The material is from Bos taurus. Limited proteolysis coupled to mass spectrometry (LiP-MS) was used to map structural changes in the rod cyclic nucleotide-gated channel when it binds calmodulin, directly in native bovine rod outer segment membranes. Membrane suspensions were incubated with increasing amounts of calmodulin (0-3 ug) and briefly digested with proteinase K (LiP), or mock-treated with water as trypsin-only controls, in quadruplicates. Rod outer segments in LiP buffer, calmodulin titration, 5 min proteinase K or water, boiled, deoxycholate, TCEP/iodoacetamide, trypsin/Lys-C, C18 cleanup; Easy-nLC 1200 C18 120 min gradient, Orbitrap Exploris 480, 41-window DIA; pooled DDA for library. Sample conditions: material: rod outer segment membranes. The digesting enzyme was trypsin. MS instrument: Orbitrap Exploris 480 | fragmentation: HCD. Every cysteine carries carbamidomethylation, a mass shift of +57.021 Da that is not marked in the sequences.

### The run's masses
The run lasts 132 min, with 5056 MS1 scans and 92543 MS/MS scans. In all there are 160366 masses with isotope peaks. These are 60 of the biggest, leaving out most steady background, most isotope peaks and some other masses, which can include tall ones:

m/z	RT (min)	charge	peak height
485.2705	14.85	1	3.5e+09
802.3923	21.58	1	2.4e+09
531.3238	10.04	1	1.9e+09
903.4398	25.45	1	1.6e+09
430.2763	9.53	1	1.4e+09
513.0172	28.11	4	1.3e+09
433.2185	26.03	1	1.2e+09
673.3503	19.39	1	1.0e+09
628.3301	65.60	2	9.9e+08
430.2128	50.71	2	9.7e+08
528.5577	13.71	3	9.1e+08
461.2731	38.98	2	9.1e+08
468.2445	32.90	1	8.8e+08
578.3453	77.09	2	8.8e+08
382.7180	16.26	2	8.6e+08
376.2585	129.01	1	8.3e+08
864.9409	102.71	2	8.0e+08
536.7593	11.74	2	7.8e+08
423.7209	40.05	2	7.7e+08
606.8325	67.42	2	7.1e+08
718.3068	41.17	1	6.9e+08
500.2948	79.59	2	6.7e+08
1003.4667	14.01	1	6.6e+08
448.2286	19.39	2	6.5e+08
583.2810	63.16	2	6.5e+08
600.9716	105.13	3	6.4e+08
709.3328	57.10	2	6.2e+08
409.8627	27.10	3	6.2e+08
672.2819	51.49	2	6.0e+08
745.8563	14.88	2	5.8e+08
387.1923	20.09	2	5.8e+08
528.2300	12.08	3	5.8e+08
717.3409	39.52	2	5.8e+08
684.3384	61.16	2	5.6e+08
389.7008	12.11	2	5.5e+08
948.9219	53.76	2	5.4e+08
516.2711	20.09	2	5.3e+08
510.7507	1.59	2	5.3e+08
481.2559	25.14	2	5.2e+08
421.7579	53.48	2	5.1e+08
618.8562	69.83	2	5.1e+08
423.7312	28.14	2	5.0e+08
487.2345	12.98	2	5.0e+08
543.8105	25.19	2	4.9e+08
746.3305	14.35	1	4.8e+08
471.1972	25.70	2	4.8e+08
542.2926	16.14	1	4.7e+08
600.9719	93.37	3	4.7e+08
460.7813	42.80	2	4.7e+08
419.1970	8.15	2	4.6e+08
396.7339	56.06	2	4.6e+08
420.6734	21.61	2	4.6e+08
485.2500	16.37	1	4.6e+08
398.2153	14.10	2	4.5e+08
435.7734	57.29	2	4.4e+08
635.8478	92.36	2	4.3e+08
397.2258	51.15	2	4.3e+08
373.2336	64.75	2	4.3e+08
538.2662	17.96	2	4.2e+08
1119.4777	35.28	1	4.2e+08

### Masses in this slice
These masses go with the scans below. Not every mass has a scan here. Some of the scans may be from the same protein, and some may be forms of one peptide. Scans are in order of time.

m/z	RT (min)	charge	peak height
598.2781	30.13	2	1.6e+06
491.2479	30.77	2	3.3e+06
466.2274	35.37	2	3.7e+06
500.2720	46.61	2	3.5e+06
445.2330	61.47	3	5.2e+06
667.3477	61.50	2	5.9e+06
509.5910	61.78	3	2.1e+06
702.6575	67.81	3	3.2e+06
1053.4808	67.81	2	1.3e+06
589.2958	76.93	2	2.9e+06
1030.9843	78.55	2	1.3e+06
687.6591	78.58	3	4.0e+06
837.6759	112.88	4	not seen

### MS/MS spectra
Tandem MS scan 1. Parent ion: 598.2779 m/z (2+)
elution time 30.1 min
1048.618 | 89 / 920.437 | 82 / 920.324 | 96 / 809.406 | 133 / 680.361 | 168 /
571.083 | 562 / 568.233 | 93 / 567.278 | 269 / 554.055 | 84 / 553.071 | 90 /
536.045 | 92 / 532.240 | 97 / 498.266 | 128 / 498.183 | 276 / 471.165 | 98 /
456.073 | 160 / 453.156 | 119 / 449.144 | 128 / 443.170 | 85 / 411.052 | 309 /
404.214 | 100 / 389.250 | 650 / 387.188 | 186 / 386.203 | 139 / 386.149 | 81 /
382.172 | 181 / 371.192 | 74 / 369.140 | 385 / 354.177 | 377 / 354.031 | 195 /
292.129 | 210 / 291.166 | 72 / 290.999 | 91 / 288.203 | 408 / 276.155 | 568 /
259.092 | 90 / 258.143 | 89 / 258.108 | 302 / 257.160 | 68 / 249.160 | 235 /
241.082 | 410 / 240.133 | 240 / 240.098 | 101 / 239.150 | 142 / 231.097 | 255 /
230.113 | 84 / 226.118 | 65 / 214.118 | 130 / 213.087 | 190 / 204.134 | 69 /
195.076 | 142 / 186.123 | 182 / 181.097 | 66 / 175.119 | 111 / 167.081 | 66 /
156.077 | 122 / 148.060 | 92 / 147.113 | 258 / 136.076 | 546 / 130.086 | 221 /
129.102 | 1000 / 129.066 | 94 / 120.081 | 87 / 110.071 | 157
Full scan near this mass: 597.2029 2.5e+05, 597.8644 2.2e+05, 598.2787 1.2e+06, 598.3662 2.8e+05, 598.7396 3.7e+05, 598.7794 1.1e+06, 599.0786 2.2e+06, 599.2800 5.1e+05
What it could be: {"EEQELYQKE": "near certain"}
Protein: Unconventional myosin-VI (MYO6, E1BPK6)
What each peak is: 136.076 imm. Y | 148.060 y1 | 231.097 a2 | 241.082 b2-H2O | 258.143 y2-H2O | 259.092 b2 | 276.155 y2 | 369.140 b3-H2O | 371.192 int QEL | 386.203 y3-H2O | 387.188 y3-NH3 | 404.214 y3 | 498.183 b4-H2O | 567.278 y4 | 680.361 y5 | 809.406 y6 | 920.437 y7-NH3

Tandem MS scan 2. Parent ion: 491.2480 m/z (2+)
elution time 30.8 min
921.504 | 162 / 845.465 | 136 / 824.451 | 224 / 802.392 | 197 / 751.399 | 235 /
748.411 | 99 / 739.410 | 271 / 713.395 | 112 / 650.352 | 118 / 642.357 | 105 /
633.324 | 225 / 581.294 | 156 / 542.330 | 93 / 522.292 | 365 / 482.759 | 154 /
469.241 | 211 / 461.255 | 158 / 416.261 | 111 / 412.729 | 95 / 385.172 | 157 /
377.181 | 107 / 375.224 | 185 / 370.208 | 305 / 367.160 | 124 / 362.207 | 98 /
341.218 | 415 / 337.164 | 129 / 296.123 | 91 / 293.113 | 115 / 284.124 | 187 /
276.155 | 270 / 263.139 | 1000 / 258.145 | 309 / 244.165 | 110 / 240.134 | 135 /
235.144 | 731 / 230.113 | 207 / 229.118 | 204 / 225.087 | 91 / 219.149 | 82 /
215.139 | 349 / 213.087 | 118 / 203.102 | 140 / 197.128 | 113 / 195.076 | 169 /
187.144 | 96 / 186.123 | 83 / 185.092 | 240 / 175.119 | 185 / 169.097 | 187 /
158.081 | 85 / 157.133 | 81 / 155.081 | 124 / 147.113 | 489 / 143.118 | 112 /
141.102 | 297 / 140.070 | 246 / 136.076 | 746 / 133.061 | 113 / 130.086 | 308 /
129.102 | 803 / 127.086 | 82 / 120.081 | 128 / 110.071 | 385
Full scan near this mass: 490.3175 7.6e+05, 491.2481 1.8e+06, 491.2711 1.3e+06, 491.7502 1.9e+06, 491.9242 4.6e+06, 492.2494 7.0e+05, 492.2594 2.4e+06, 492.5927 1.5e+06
What it could be: {"ETTQFVEK": "near certain"}
Protein: Unconventional myosin-VI (MYO6, E1BPK6)
What each peak is: 120.081 imm. F | 129.102 y1-H2O | 130.086 y1-NH3 | 147.113 y1 | 203.102 a2 | 213.087 b2-H2O | 258.145 y2-H2O | 276.155 y2 | 375.224 y3 | 377.181 int TQF | 522.292 y4 | 633.324 y5-NH3 | 650.352 y5 | 751.399 y6

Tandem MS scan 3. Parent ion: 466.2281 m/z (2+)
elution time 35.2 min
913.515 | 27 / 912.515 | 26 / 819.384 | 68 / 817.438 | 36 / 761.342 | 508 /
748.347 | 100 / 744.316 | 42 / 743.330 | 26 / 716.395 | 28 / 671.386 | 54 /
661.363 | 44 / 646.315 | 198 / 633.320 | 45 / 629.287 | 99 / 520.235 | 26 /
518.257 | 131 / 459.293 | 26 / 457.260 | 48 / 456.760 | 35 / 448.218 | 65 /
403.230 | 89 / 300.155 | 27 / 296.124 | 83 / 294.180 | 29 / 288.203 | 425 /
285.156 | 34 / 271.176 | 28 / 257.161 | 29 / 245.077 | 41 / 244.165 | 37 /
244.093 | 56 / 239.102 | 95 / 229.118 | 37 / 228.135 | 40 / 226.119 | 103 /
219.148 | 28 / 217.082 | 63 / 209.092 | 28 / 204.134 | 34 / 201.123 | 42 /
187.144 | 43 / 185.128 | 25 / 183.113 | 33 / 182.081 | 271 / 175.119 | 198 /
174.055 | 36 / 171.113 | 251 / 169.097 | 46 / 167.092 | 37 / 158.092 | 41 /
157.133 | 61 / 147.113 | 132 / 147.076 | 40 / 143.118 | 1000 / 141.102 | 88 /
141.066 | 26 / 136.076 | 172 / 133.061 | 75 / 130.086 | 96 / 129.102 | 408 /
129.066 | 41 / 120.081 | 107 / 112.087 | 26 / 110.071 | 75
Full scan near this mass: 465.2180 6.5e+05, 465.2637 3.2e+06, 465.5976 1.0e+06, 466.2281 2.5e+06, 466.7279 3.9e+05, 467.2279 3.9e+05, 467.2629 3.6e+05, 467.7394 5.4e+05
What it could be: {"GLDQDDLR": "near certain"}
Protein: Unconventional myosin-VI (MYO6, E1BPK6)
What each peak is: 112.087 imm. R-NH3 | 143.118 a2 | 158.092 y1-NH3 | 171.113 b2 | 175.119 y1 | 201.123 int LD-CO | 229.118 int LD | 244.093 int DQ | 271.176 y2-NH3 | 288.203 y2 | 403.230 y3 | 518.257 y4 | 629.287 y5-NH3 | 646.315 y5 | 743.330 y6-H2O | 744.316 y6-NH3 | 761.342 y6

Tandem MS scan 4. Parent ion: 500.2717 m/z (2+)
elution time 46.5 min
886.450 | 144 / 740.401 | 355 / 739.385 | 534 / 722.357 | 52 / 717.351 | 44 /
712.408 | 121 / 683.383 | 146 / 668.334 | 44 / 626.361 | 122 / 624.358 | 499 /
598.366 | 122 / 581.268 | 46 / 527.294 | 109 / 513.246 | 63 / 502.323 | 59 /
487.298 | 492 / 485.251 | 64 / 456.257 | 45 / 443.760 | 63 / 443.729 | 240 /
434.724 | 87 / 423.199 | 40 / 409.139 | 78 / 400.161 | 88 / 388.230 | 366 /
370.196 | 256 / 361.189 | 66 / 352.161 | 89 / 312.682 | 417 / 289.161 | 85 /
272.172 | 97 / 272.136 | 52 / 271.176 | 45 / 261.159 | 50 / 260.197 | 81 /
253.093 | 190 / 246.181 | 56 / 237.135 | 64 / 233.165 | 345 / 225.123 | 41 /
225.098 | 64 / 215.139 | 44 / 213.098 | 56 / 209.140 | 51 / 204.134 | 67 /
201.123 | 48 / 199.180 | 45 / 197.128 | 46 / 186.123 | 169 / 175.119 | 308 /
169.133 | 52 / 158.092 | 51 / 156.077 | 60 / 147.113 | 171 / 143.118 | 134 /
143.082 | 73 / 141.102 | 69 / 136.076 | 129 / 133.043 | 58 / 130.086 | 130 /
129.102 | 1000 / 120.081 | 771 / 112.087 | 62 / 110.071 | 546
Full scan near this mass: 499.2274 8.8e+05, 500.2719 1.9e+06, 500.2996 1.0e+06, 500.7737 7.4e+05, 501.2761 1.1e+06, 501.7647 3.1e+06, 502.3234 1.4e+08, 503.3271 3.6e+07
What it could be: {"LFDHVVNR": "near certain"}
Protein: Unconventional myosin-VI (MYO6, E1BPK6)
What each peak is: 110.071 imm. H | 112.087 imm. R-NH3 | 120.081 imm. F | 158.092 y1-NH3 | 175.119 y1 | 209.140 int HV-CO | 225.098 int DH-CO | 233.165 a2 | 237.135 int HV | 253.093 int DH | 261.159 b2 | 272.136 y2-NH3 | 289.161 y2 | 312.682 y5^2 | 352.161 int DHV | 361.189 y6-H2O^2 | 370.196 y6^2 | 388.230 y3 | 400.161 int FDH | 434.724 y7-H2O^2 | 443.729 y7^2 | 485.251 a4 | 487.298 y4 | 513.246 b4 | 624.358 y5 | 722.357 y6-NH3 | 739.385 y6 | 886.450 y7

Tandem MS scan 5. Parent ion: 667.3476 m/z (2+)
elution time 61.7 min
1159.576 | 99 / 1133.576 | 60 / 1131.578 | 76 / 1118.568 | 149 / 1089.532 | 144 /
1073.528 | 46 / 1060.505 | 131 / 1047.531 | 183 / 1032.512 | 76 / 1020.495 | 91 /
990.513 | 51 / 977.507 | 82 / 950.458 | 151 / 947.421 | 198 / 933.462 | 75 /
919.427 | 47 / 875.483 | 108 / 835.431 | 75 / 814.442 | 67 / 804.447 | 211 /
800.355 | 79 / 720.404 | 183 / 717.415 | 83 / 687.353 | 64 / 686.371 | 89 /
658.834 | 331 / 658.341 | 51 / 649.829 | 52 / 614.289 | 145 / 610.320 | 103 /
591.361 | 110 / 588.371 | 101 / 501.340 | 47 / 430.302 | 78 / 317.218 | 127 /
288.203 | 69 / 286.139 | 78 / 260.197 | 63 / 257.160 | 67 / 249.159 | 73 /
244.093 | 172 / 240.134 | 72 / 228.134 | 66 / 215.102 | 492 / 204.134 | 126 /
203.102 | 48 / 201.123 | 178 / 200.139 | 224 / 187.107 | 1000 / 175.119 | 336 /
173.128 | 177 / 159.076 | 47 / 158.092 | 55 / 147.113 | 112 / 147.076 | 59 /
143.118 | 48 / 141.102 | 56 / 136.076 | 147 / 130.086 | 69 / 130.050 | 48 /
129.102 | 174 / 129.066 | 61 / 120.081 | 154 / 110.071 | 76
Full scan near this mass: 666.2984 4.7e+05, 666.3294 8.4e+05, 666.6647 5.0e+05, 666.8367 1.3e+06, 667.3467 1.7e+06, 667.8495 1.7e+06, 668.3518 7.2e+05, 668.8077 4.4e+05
What it could be: {"NIRDDEGFIVR": "near certain"}
Protein: Unconventional myosin-VI (MYO6, E1BPK6)
What each peak is: 120.081 imm. F | 158.092 y1-NH3 | 175.119 y1 | 200.139 a2 | 228.134 b2 | 257.160 y2-NH3 | 591.361 y5 | 610.320 y10^2 | 614.289 b5 | 658.341 precursor-H2O^2 | 658.834 precursor-NH3^2 | 720.404 y6 | 800.355 b7 | 835.431 y7 | 919.427 a8 | 947.421 b8 | 950.458 y8 | 1032.512 a9 | 1060.505 b9 | 1089.532 y9-NH3 | 1131.578 a10 | 1159.576 b10

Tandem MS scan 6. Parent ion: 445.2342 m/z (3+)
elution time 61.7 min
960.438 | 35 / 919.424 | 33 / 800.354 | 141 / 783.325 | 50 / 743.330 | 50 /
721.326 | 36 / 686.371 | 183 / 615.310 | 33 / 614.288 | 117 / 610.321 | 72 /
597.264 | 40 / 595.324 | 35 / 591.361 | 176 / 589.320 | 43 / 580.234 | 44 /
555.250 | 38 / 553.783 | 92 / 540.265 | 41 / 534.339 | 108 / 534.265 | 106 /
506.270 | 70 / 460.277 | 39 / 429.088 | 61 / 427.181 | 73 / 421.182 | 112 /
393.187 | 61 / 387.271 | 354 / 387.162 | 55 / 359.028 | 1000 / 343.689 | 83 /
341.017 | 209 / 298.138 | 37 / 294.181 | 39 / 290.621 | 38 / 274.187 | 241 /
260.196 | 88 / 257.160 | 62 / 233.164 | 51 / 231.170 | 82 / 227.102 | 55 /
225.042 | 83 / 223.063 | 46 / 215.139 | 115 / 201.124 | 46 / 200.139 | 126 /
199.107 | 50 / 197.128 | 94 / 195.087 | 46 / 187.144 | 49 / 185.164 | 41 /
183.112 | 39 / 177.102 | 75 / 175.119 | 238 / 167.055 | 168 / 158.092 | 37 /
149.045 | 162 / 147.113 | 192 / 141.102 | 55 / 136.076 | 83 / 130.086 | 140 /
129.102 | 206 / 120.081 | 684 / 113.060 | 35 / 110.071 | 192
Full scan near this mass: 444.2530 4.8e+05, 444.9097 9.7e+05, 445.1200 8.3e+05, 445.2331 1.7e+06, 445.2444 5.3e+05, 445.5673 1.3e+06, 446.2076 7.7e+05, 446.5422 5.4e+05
Same neutral mass as scan 5, in a different charge state and at about the same time. Recurring here: that scan's b5, b7, y1, y5 and y10^2.
What it could be: {"NIRDDEGFIVR": "near certain"}
Protein: Unconventional myosin-VI (MYO6, E1BPK6)
What each peak is: 120.081 imm. F | 158.092 y1-NH3 | 175.119 y1 | 200.139 a2 | 257.160 y2-NH3 | 274.187 y2 | 387.162 int RDD | 387.271 y3 | 534.339 y4 | 553.783 y9^2 | 591.361 y5 | 597.264 b5-NH3 | 610.321 y10^2 | 614.288 b5 | 743.330 b6 | 783.325 b7-NH3 | 800.354 b7
Likely interfering peptide: LPEGHLPEAELK (3+, m/z 444.91): 147.113 y1 | 260.196 y2 | 460.277 y4 | 534.265 b5 | 589.320 y5 | 686.371 y6

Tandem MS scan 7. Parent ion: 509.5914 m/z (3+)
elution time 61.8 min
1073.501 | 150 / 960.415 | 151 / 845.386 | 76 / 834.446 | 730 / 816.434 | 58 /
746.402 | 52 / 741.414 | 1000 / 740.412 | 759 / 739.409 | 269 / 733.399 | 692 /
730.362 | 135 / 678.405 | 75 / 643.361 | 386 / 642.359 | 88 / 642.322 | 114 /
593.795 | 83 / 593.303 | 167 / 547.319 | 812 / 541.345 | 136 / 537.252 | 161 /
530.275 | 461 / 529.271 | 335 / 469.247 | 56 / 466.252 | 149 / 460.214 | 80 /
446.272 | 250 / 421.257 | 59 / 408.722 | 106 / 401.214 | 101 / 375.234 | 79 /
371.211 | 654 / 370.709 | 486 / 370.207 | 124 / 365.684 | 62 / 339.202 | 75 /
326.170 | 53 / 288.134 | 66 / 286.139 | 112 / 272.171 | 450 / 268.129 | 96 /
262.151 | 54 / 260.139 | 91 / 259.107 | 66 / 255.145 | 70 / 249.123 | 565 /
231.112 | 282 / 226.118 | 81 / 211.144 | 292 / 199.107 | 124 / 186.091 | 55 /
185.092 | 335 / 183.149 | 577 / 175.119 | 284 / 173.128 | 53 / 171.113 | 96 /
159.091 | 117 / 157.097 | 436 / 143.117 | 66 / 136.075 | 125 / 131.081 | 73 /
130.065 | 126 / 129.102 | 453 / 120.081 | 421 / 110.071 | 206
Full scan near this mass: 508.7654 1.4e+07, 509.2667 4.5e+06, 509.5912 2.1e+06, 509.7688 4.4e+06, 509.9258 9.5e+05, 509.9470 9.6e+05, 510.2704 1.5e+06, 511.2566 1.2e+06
What it could be: {"KDPLLDDHGDFVR": "very likely"}
Protein: Unconventional myosin-VI (MYO6, E1BPK6)
What each peak is: 110.071 imm. H | 120.081 imm. F | 175.119 y1 | 226.118 b2-H2O | 365.684 y6^2 | 421.257 y3 | 537.252 y9^2 | 593.303 y5 | 593.795 y10^2 | 642.322 y11^2 | 730.362 y6 | 845.386 y7 | 960.415 y8 | 1073.501 y9

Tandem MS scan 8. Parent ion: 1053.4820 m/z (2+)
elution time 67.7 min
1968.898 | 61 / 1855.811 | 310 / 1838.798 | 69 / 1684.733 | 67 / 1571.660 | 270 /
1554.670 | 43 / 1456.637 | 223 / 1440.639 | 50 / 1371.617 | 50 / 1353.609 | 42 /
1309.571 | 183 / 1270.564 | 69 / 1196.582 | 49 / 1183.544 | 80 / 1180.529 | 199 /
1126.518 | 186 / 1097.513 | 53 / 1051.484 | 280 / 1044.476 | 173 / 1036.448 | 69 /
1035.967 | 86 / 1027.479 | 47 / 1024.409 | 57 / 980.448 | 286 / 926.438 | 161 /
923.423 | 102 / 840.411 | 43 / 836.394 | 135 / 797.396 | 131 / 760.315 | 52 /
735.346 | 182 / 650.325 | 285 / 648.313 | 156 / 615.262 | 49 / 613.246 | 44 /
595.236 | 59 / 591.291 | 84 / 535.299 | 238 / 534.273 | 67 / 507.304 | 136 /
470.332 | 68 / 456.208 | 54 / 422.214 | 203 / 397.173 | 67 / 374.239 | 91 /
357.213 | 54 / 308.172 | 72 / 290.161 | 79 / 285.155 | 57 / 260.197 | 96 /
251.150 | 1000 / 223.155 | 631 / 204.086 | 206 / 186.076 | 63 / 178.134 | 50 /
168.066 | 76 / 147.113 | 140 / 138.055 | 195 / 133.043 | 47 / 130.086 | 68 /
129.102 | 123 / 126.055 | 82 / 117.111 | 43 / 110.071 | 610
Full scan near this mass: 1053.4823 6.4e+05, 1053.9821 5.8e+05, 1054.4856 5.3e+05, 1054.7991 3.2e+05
What it could be: {"HLGNIDFEEAGSTSGGCNLK": "near certain"}
Protein: Unconventional myosin-VI (MYO6, E1BPK6)
What each peak is: 110.071 imm. H | 129.102 y1-H2O | 130.086 y1-NH3 | 133.043 imm. C(cam) | 147.113 y1 | 223.155 a2 | 251.150 b2 | 260.197 y2 | 285.155 int LGN | 290.161 b3-H2O | 308.172 b3 | 357.213 y3-NH3 | 374.239 y3 | 422.214 b4 | 507.304 a5 | 534.273 y4 | 535.299 b5 | 591.291 y5 | 648.313 y6 | 650.325 b6 | 735.346 y7 | 797.396 b7 | 836.394 y8 | 923.423 y9 | 926.438 b8 | 980.448 y10 | 1044.476 precursor-H2O^2 | 1051.484 y11 | 1126.518 b10 | 1180.529 y12 | 1183.544 b11 | 1270.564 b12 | 1309.571 y13 | 1353.609 b13-H2O | 1371.617 b13 | 1440.639 b14-H2O | 1456.637 y14 | 1554.670 b16-H2O | 1571.660 y15 | 1838.798 y18-NH3 | 1855.811 y18 | 1968.898 y19

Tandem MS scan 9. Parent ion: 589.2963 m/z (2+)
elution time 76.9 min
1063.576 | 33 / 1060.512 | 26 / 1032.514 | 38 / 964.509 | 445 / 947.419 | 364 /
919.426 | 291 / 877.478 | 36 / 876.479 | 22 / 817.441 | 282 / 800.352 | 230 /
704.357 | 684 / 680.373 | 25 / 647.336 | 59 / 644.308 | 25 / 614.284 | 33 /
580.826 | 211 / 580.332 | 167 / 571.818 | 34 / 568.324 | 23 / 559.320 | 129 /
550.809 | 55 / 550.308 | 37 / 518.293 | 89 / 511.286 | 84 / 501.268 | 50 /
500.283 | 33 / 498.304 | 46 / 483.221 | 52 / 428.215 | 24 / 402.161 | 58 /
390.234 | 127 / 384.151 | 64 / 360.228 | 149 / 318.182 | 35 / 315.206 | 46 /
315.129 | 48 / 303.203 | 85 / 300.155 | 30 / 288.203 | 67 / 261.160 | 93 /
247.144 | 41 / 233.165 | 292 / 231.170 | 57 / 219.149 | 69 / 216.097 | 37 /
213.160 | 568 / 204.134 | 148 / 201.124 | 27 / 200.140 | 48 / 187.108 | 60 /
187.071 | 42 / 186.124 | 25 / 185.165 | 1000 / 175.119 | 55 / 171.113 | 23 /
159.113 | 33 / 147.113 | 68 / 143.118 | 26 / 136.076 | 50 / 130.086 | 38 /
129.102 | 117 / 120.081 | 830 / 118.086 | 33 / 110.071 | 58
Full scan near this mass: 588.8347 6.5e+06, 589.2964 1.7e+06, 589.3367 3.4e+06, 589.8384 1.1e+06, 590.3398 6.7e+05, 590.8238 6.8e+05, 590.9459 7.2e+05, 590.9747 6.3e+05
What it could be: {"NIRDDEGFIV": "toss-up"}
Protein: Unconventional myosin-VI (MYO6, E1BPK6), if the peptide is right
What each peak is: 118.086 y1 | 120.081 imm. F | 200.140 a2 | 213.160 y2-H2O | 231.170 y2 | 360.228 y3-H2O | 614.284 b5 | 800.352 b7 | 919.426 a8 | 947.419 b8 | 1032.514 a9 | 1060.512 b9

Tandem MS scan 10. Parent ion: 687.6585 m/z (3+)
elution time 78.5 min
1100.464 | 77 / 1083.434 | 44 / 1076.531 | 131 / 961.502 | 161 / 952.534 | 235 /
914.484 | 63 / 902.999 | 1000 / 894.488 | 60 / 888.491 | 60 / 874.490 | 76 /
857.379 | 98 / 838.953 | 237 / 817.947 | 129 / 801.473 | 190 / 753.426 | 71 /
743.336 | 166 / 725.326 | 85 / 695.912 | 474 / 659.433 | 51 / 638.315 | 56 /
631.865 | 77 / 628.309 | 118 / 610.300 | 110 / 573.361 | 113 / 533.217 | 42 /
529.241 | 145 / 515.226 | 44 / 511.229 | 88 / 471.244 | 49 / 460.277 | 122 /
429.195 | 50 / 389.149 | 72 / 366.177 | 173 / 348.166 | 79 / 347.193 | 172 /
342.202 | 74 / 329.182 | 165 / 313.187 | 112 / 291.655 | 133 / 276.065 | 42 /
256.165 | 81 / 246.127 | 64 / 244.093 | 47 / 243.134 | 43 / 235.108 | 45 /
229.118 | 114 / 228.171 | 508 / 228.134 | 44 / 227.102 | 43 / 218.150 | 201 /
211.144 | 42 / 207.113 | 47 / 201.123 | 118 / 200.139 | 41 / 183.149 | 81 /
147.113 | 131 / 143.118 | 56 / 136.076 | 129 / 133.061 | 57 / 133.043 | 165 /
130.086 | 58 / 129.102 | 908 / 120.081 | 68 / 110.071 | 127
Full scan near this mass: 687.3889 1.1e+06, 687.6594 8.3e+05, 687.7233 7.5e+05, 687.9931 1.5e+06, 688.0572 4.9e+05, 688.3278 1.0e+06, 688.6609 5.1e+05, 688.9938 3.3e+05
What it could be: {"EVHYVDNQDCIDLIEAK": "near certain"}
Protein: Unconventional myosin-VI (MYO6, E1BPK6)
What each peak is: 110.071 imm. H | 129.102 y1-H2O | 130.086 y1-NH3 | 133.043 imm. C(cam) | 136.076 imm. Y | 147.113 y1 | 200.139 y2-H2O | 201.123 a2 | 218.150 y2 | 229.118 b2 | 329.182 y3-H2O | 342.202 int IDL | 347.193 y3 | 348.166 b3-H2O | 366.177 b3 | 389.149 int DCI | 429.195 b7^2 | 460.277 y4 | 471.244 int DLIE | 511.229 b4-H2O | 515.226 int HYVD | 529.241 b4 | 573.361 y5 | 610.300 b5-H2O | 628.309 b5 | 725.326 b6-H2O | 743.336 b6 | 801.473 y7 | 857.379 b7 | 961.502 y8 | 1076.531 y9 | 1083.434 b9-NH3 | 1100.464 b9

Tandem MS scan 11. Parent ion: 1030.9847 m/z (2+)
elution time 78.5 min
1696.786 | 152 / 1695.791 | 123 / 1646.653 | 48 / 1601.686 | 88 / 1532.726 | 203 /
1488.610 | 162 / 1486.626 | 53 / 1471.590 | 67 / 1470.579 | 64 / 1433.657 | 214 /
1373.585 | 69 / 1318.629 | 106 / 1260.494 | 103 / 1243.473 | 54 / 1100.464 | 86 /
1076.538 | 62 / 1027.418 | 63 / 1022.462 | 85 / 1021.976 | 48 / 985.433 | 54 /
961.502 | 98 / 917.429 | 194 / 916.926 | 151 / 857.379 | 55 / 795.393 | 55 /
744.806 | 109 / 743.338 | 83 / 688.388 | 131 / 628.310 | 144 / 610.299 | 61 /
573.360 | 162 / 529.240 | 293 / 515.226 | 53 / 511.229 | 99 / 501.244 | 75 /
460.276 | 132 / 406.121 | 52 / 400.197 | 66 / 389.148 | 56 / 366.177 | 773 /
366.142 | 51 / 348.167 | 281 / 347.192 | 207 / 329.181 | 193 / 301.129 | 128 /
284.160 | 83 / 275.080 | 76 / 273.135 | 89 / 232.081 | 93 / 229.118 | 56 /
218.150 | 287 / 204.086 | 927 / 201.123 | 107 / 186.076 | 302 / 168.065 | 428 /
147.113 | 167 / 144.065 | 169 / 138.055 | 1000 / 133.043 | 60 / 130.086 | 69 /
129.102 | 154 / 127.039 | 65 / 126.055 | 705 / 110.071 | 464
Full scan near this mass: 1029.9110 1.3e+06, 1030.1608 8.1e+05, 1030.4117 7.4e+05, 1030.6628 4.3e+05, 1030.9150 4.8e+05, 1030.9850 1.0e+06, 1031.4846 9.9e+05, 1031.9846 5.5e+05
The same neutral mass as scan 10, at another charge and at about the same time. Recurring here: that scan's b9, y1, y2, y3, y4, y5, y8 and y9.
What it could be: {"EVHYVDNQDCIDLIEAK": "near certain"}
Protein: Unconventional myosin-VI (MYO6, E1BPK6)
What each peak is: 110.071 imm. H | 129.102 y1-H2O | 130.086 y1-NH3 | 133.043 imm. C(cam) | 147.113 y1 | 201.123 a2 | 218.150 y2 | 229.118 b2 | 273.135 int HY-CO | 301.129 int HY | 329.181 y3-H2O | 347.192 y3 | 348.167 b3-H2O | 366.177 b3 | 389.148 int DCI | 400.197 int VHY | 460.276 y4 | 501.244 a4 | 511.229 b4-H2O | 515.226 int HYVD | 529.240 b4 | 573.360 y5 | 610.299 b5-H2O | 628.310 b5 | 688.388 y6 | 743.338 b6 | 744.806 b12^2 | 857.379 b7 | 916.926 y15^2 | 917.429 y15^2+i | 961.502 y8 | 985.433 b8 | 1021.976 precursor-H2O^2 | 1022.462 precursor-NH3^2 | 1076.538 y9 | 1100.464 b9 | 1243.473 b10-NH3 | 1260.494 b10 | 1318.629 y11 | 1373.585 b11 | 1433.657 y12 | 1471.590 b12-NH3 | 1488.610 b12 | 1532.726 y13 | 1601.686 b13 | 1695.791 y14 | 1696.786 y14+i

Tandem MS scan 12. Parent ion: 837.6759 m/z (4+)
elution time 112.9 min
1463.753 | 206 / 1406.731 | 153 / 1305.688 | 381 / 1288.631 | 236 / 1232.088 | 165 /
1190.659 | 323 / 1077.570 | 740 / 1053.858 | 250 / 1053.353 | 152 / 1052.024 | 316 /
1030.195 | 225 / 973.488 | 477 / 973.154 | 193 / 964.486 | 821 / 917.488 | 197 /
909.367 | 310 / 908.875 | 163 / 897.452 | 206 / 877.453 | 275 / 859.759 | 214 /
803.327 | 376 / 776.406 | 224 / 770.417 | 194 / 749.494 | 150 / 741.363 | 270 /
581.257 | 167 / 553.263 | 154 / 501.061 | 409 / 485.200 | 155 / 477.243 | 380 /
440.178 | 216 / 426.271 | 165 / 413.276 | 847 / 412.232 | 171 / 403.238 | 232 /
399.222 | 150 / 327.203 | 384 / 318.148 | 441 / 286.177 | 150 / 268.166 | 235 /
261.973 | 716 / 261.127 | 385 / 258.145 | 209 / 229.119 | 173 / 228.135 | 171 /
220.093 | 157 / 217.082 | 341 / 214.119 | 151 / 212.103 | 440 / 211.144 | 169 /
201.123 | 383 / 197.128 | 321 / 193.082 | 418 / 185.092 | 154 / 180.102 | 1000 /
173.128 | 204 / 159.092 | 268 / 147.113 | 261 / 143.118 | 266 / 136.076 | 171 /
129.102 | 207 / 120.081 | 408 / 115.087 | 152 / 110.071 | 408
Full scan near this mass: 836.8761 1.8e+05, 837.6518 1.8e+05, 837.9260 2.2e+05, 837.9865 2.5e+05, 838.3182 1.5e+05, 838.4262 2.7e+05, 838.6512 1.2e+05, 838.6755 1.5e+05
What it could be: {"LM[+15.9949]GILDILDEENRLPQPSDQHFTSAVHQK": "very likely"}
Protein: Unconventional myosin-VI (MYO6, E1BPK6)
What each peak is: 110.071 imm. H | 120.081 imm. F | 129.102 y1-H2O | 147.113 y1 | 197.128 b2-CH4SO | 258.145 y2-NH3 | 261.127 b2 | 318.148 b3 | 399.222 int GILD | 412.232 y3 | 741.363 y13^2 | 770.417 y7 | 917.488 y8 | 973.154 y25^3 | 973.488 y25^3+i | 1232.088 y21^2 | 1288.631 y22^2

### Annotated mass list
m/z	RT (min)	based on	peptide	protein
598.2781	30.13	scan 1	EEQELYQKE	MYO6
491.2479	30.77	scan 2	ETTQFVEK	MYO6
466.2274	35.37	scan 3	GLDQDDLR	MYO6
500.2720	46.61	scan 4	LFDHVVNR	MYO6
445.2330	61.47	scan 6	NIRDDEGFIVR	MYO6
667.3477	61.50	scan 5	NIRDDEGFIVR	MYO6
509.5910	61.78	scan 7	KDPLLDDHGDFVR	MYO6
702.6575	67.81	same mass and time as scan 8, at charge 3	HLGNIDFEEAGSTSGGCNLK	MYO6
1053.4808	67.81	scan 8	HLGNIDFEEAGSTSGGCNLK	MYO6
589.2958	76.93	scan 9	NIRDDEGFIV (only a guess)	MYO6, if the peptide is right
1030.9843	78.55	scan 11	EVHYVDNQDCIDLIEAK	MYO6
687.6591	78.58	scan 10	EVHYVDNQDCIDLIEAK	MYO6
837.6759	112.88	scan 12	LM[+15.9949]GILDILDEENRLPQPSDQHFTSAVHQK	MYO6

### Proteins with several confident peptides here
- Scans 1, 2, 3, 4, 5, 6, 7, 8, 10, 11 and 12: 9 peptides of Unconventional myosin-VI (MYO6, E1BPK6). These scans cover residues 307-319, 346-365, 380-387, 431-438, 491-499, 505-550, 570-580 and 589-596 of its 1295 residues. Scan 9 may belong here too.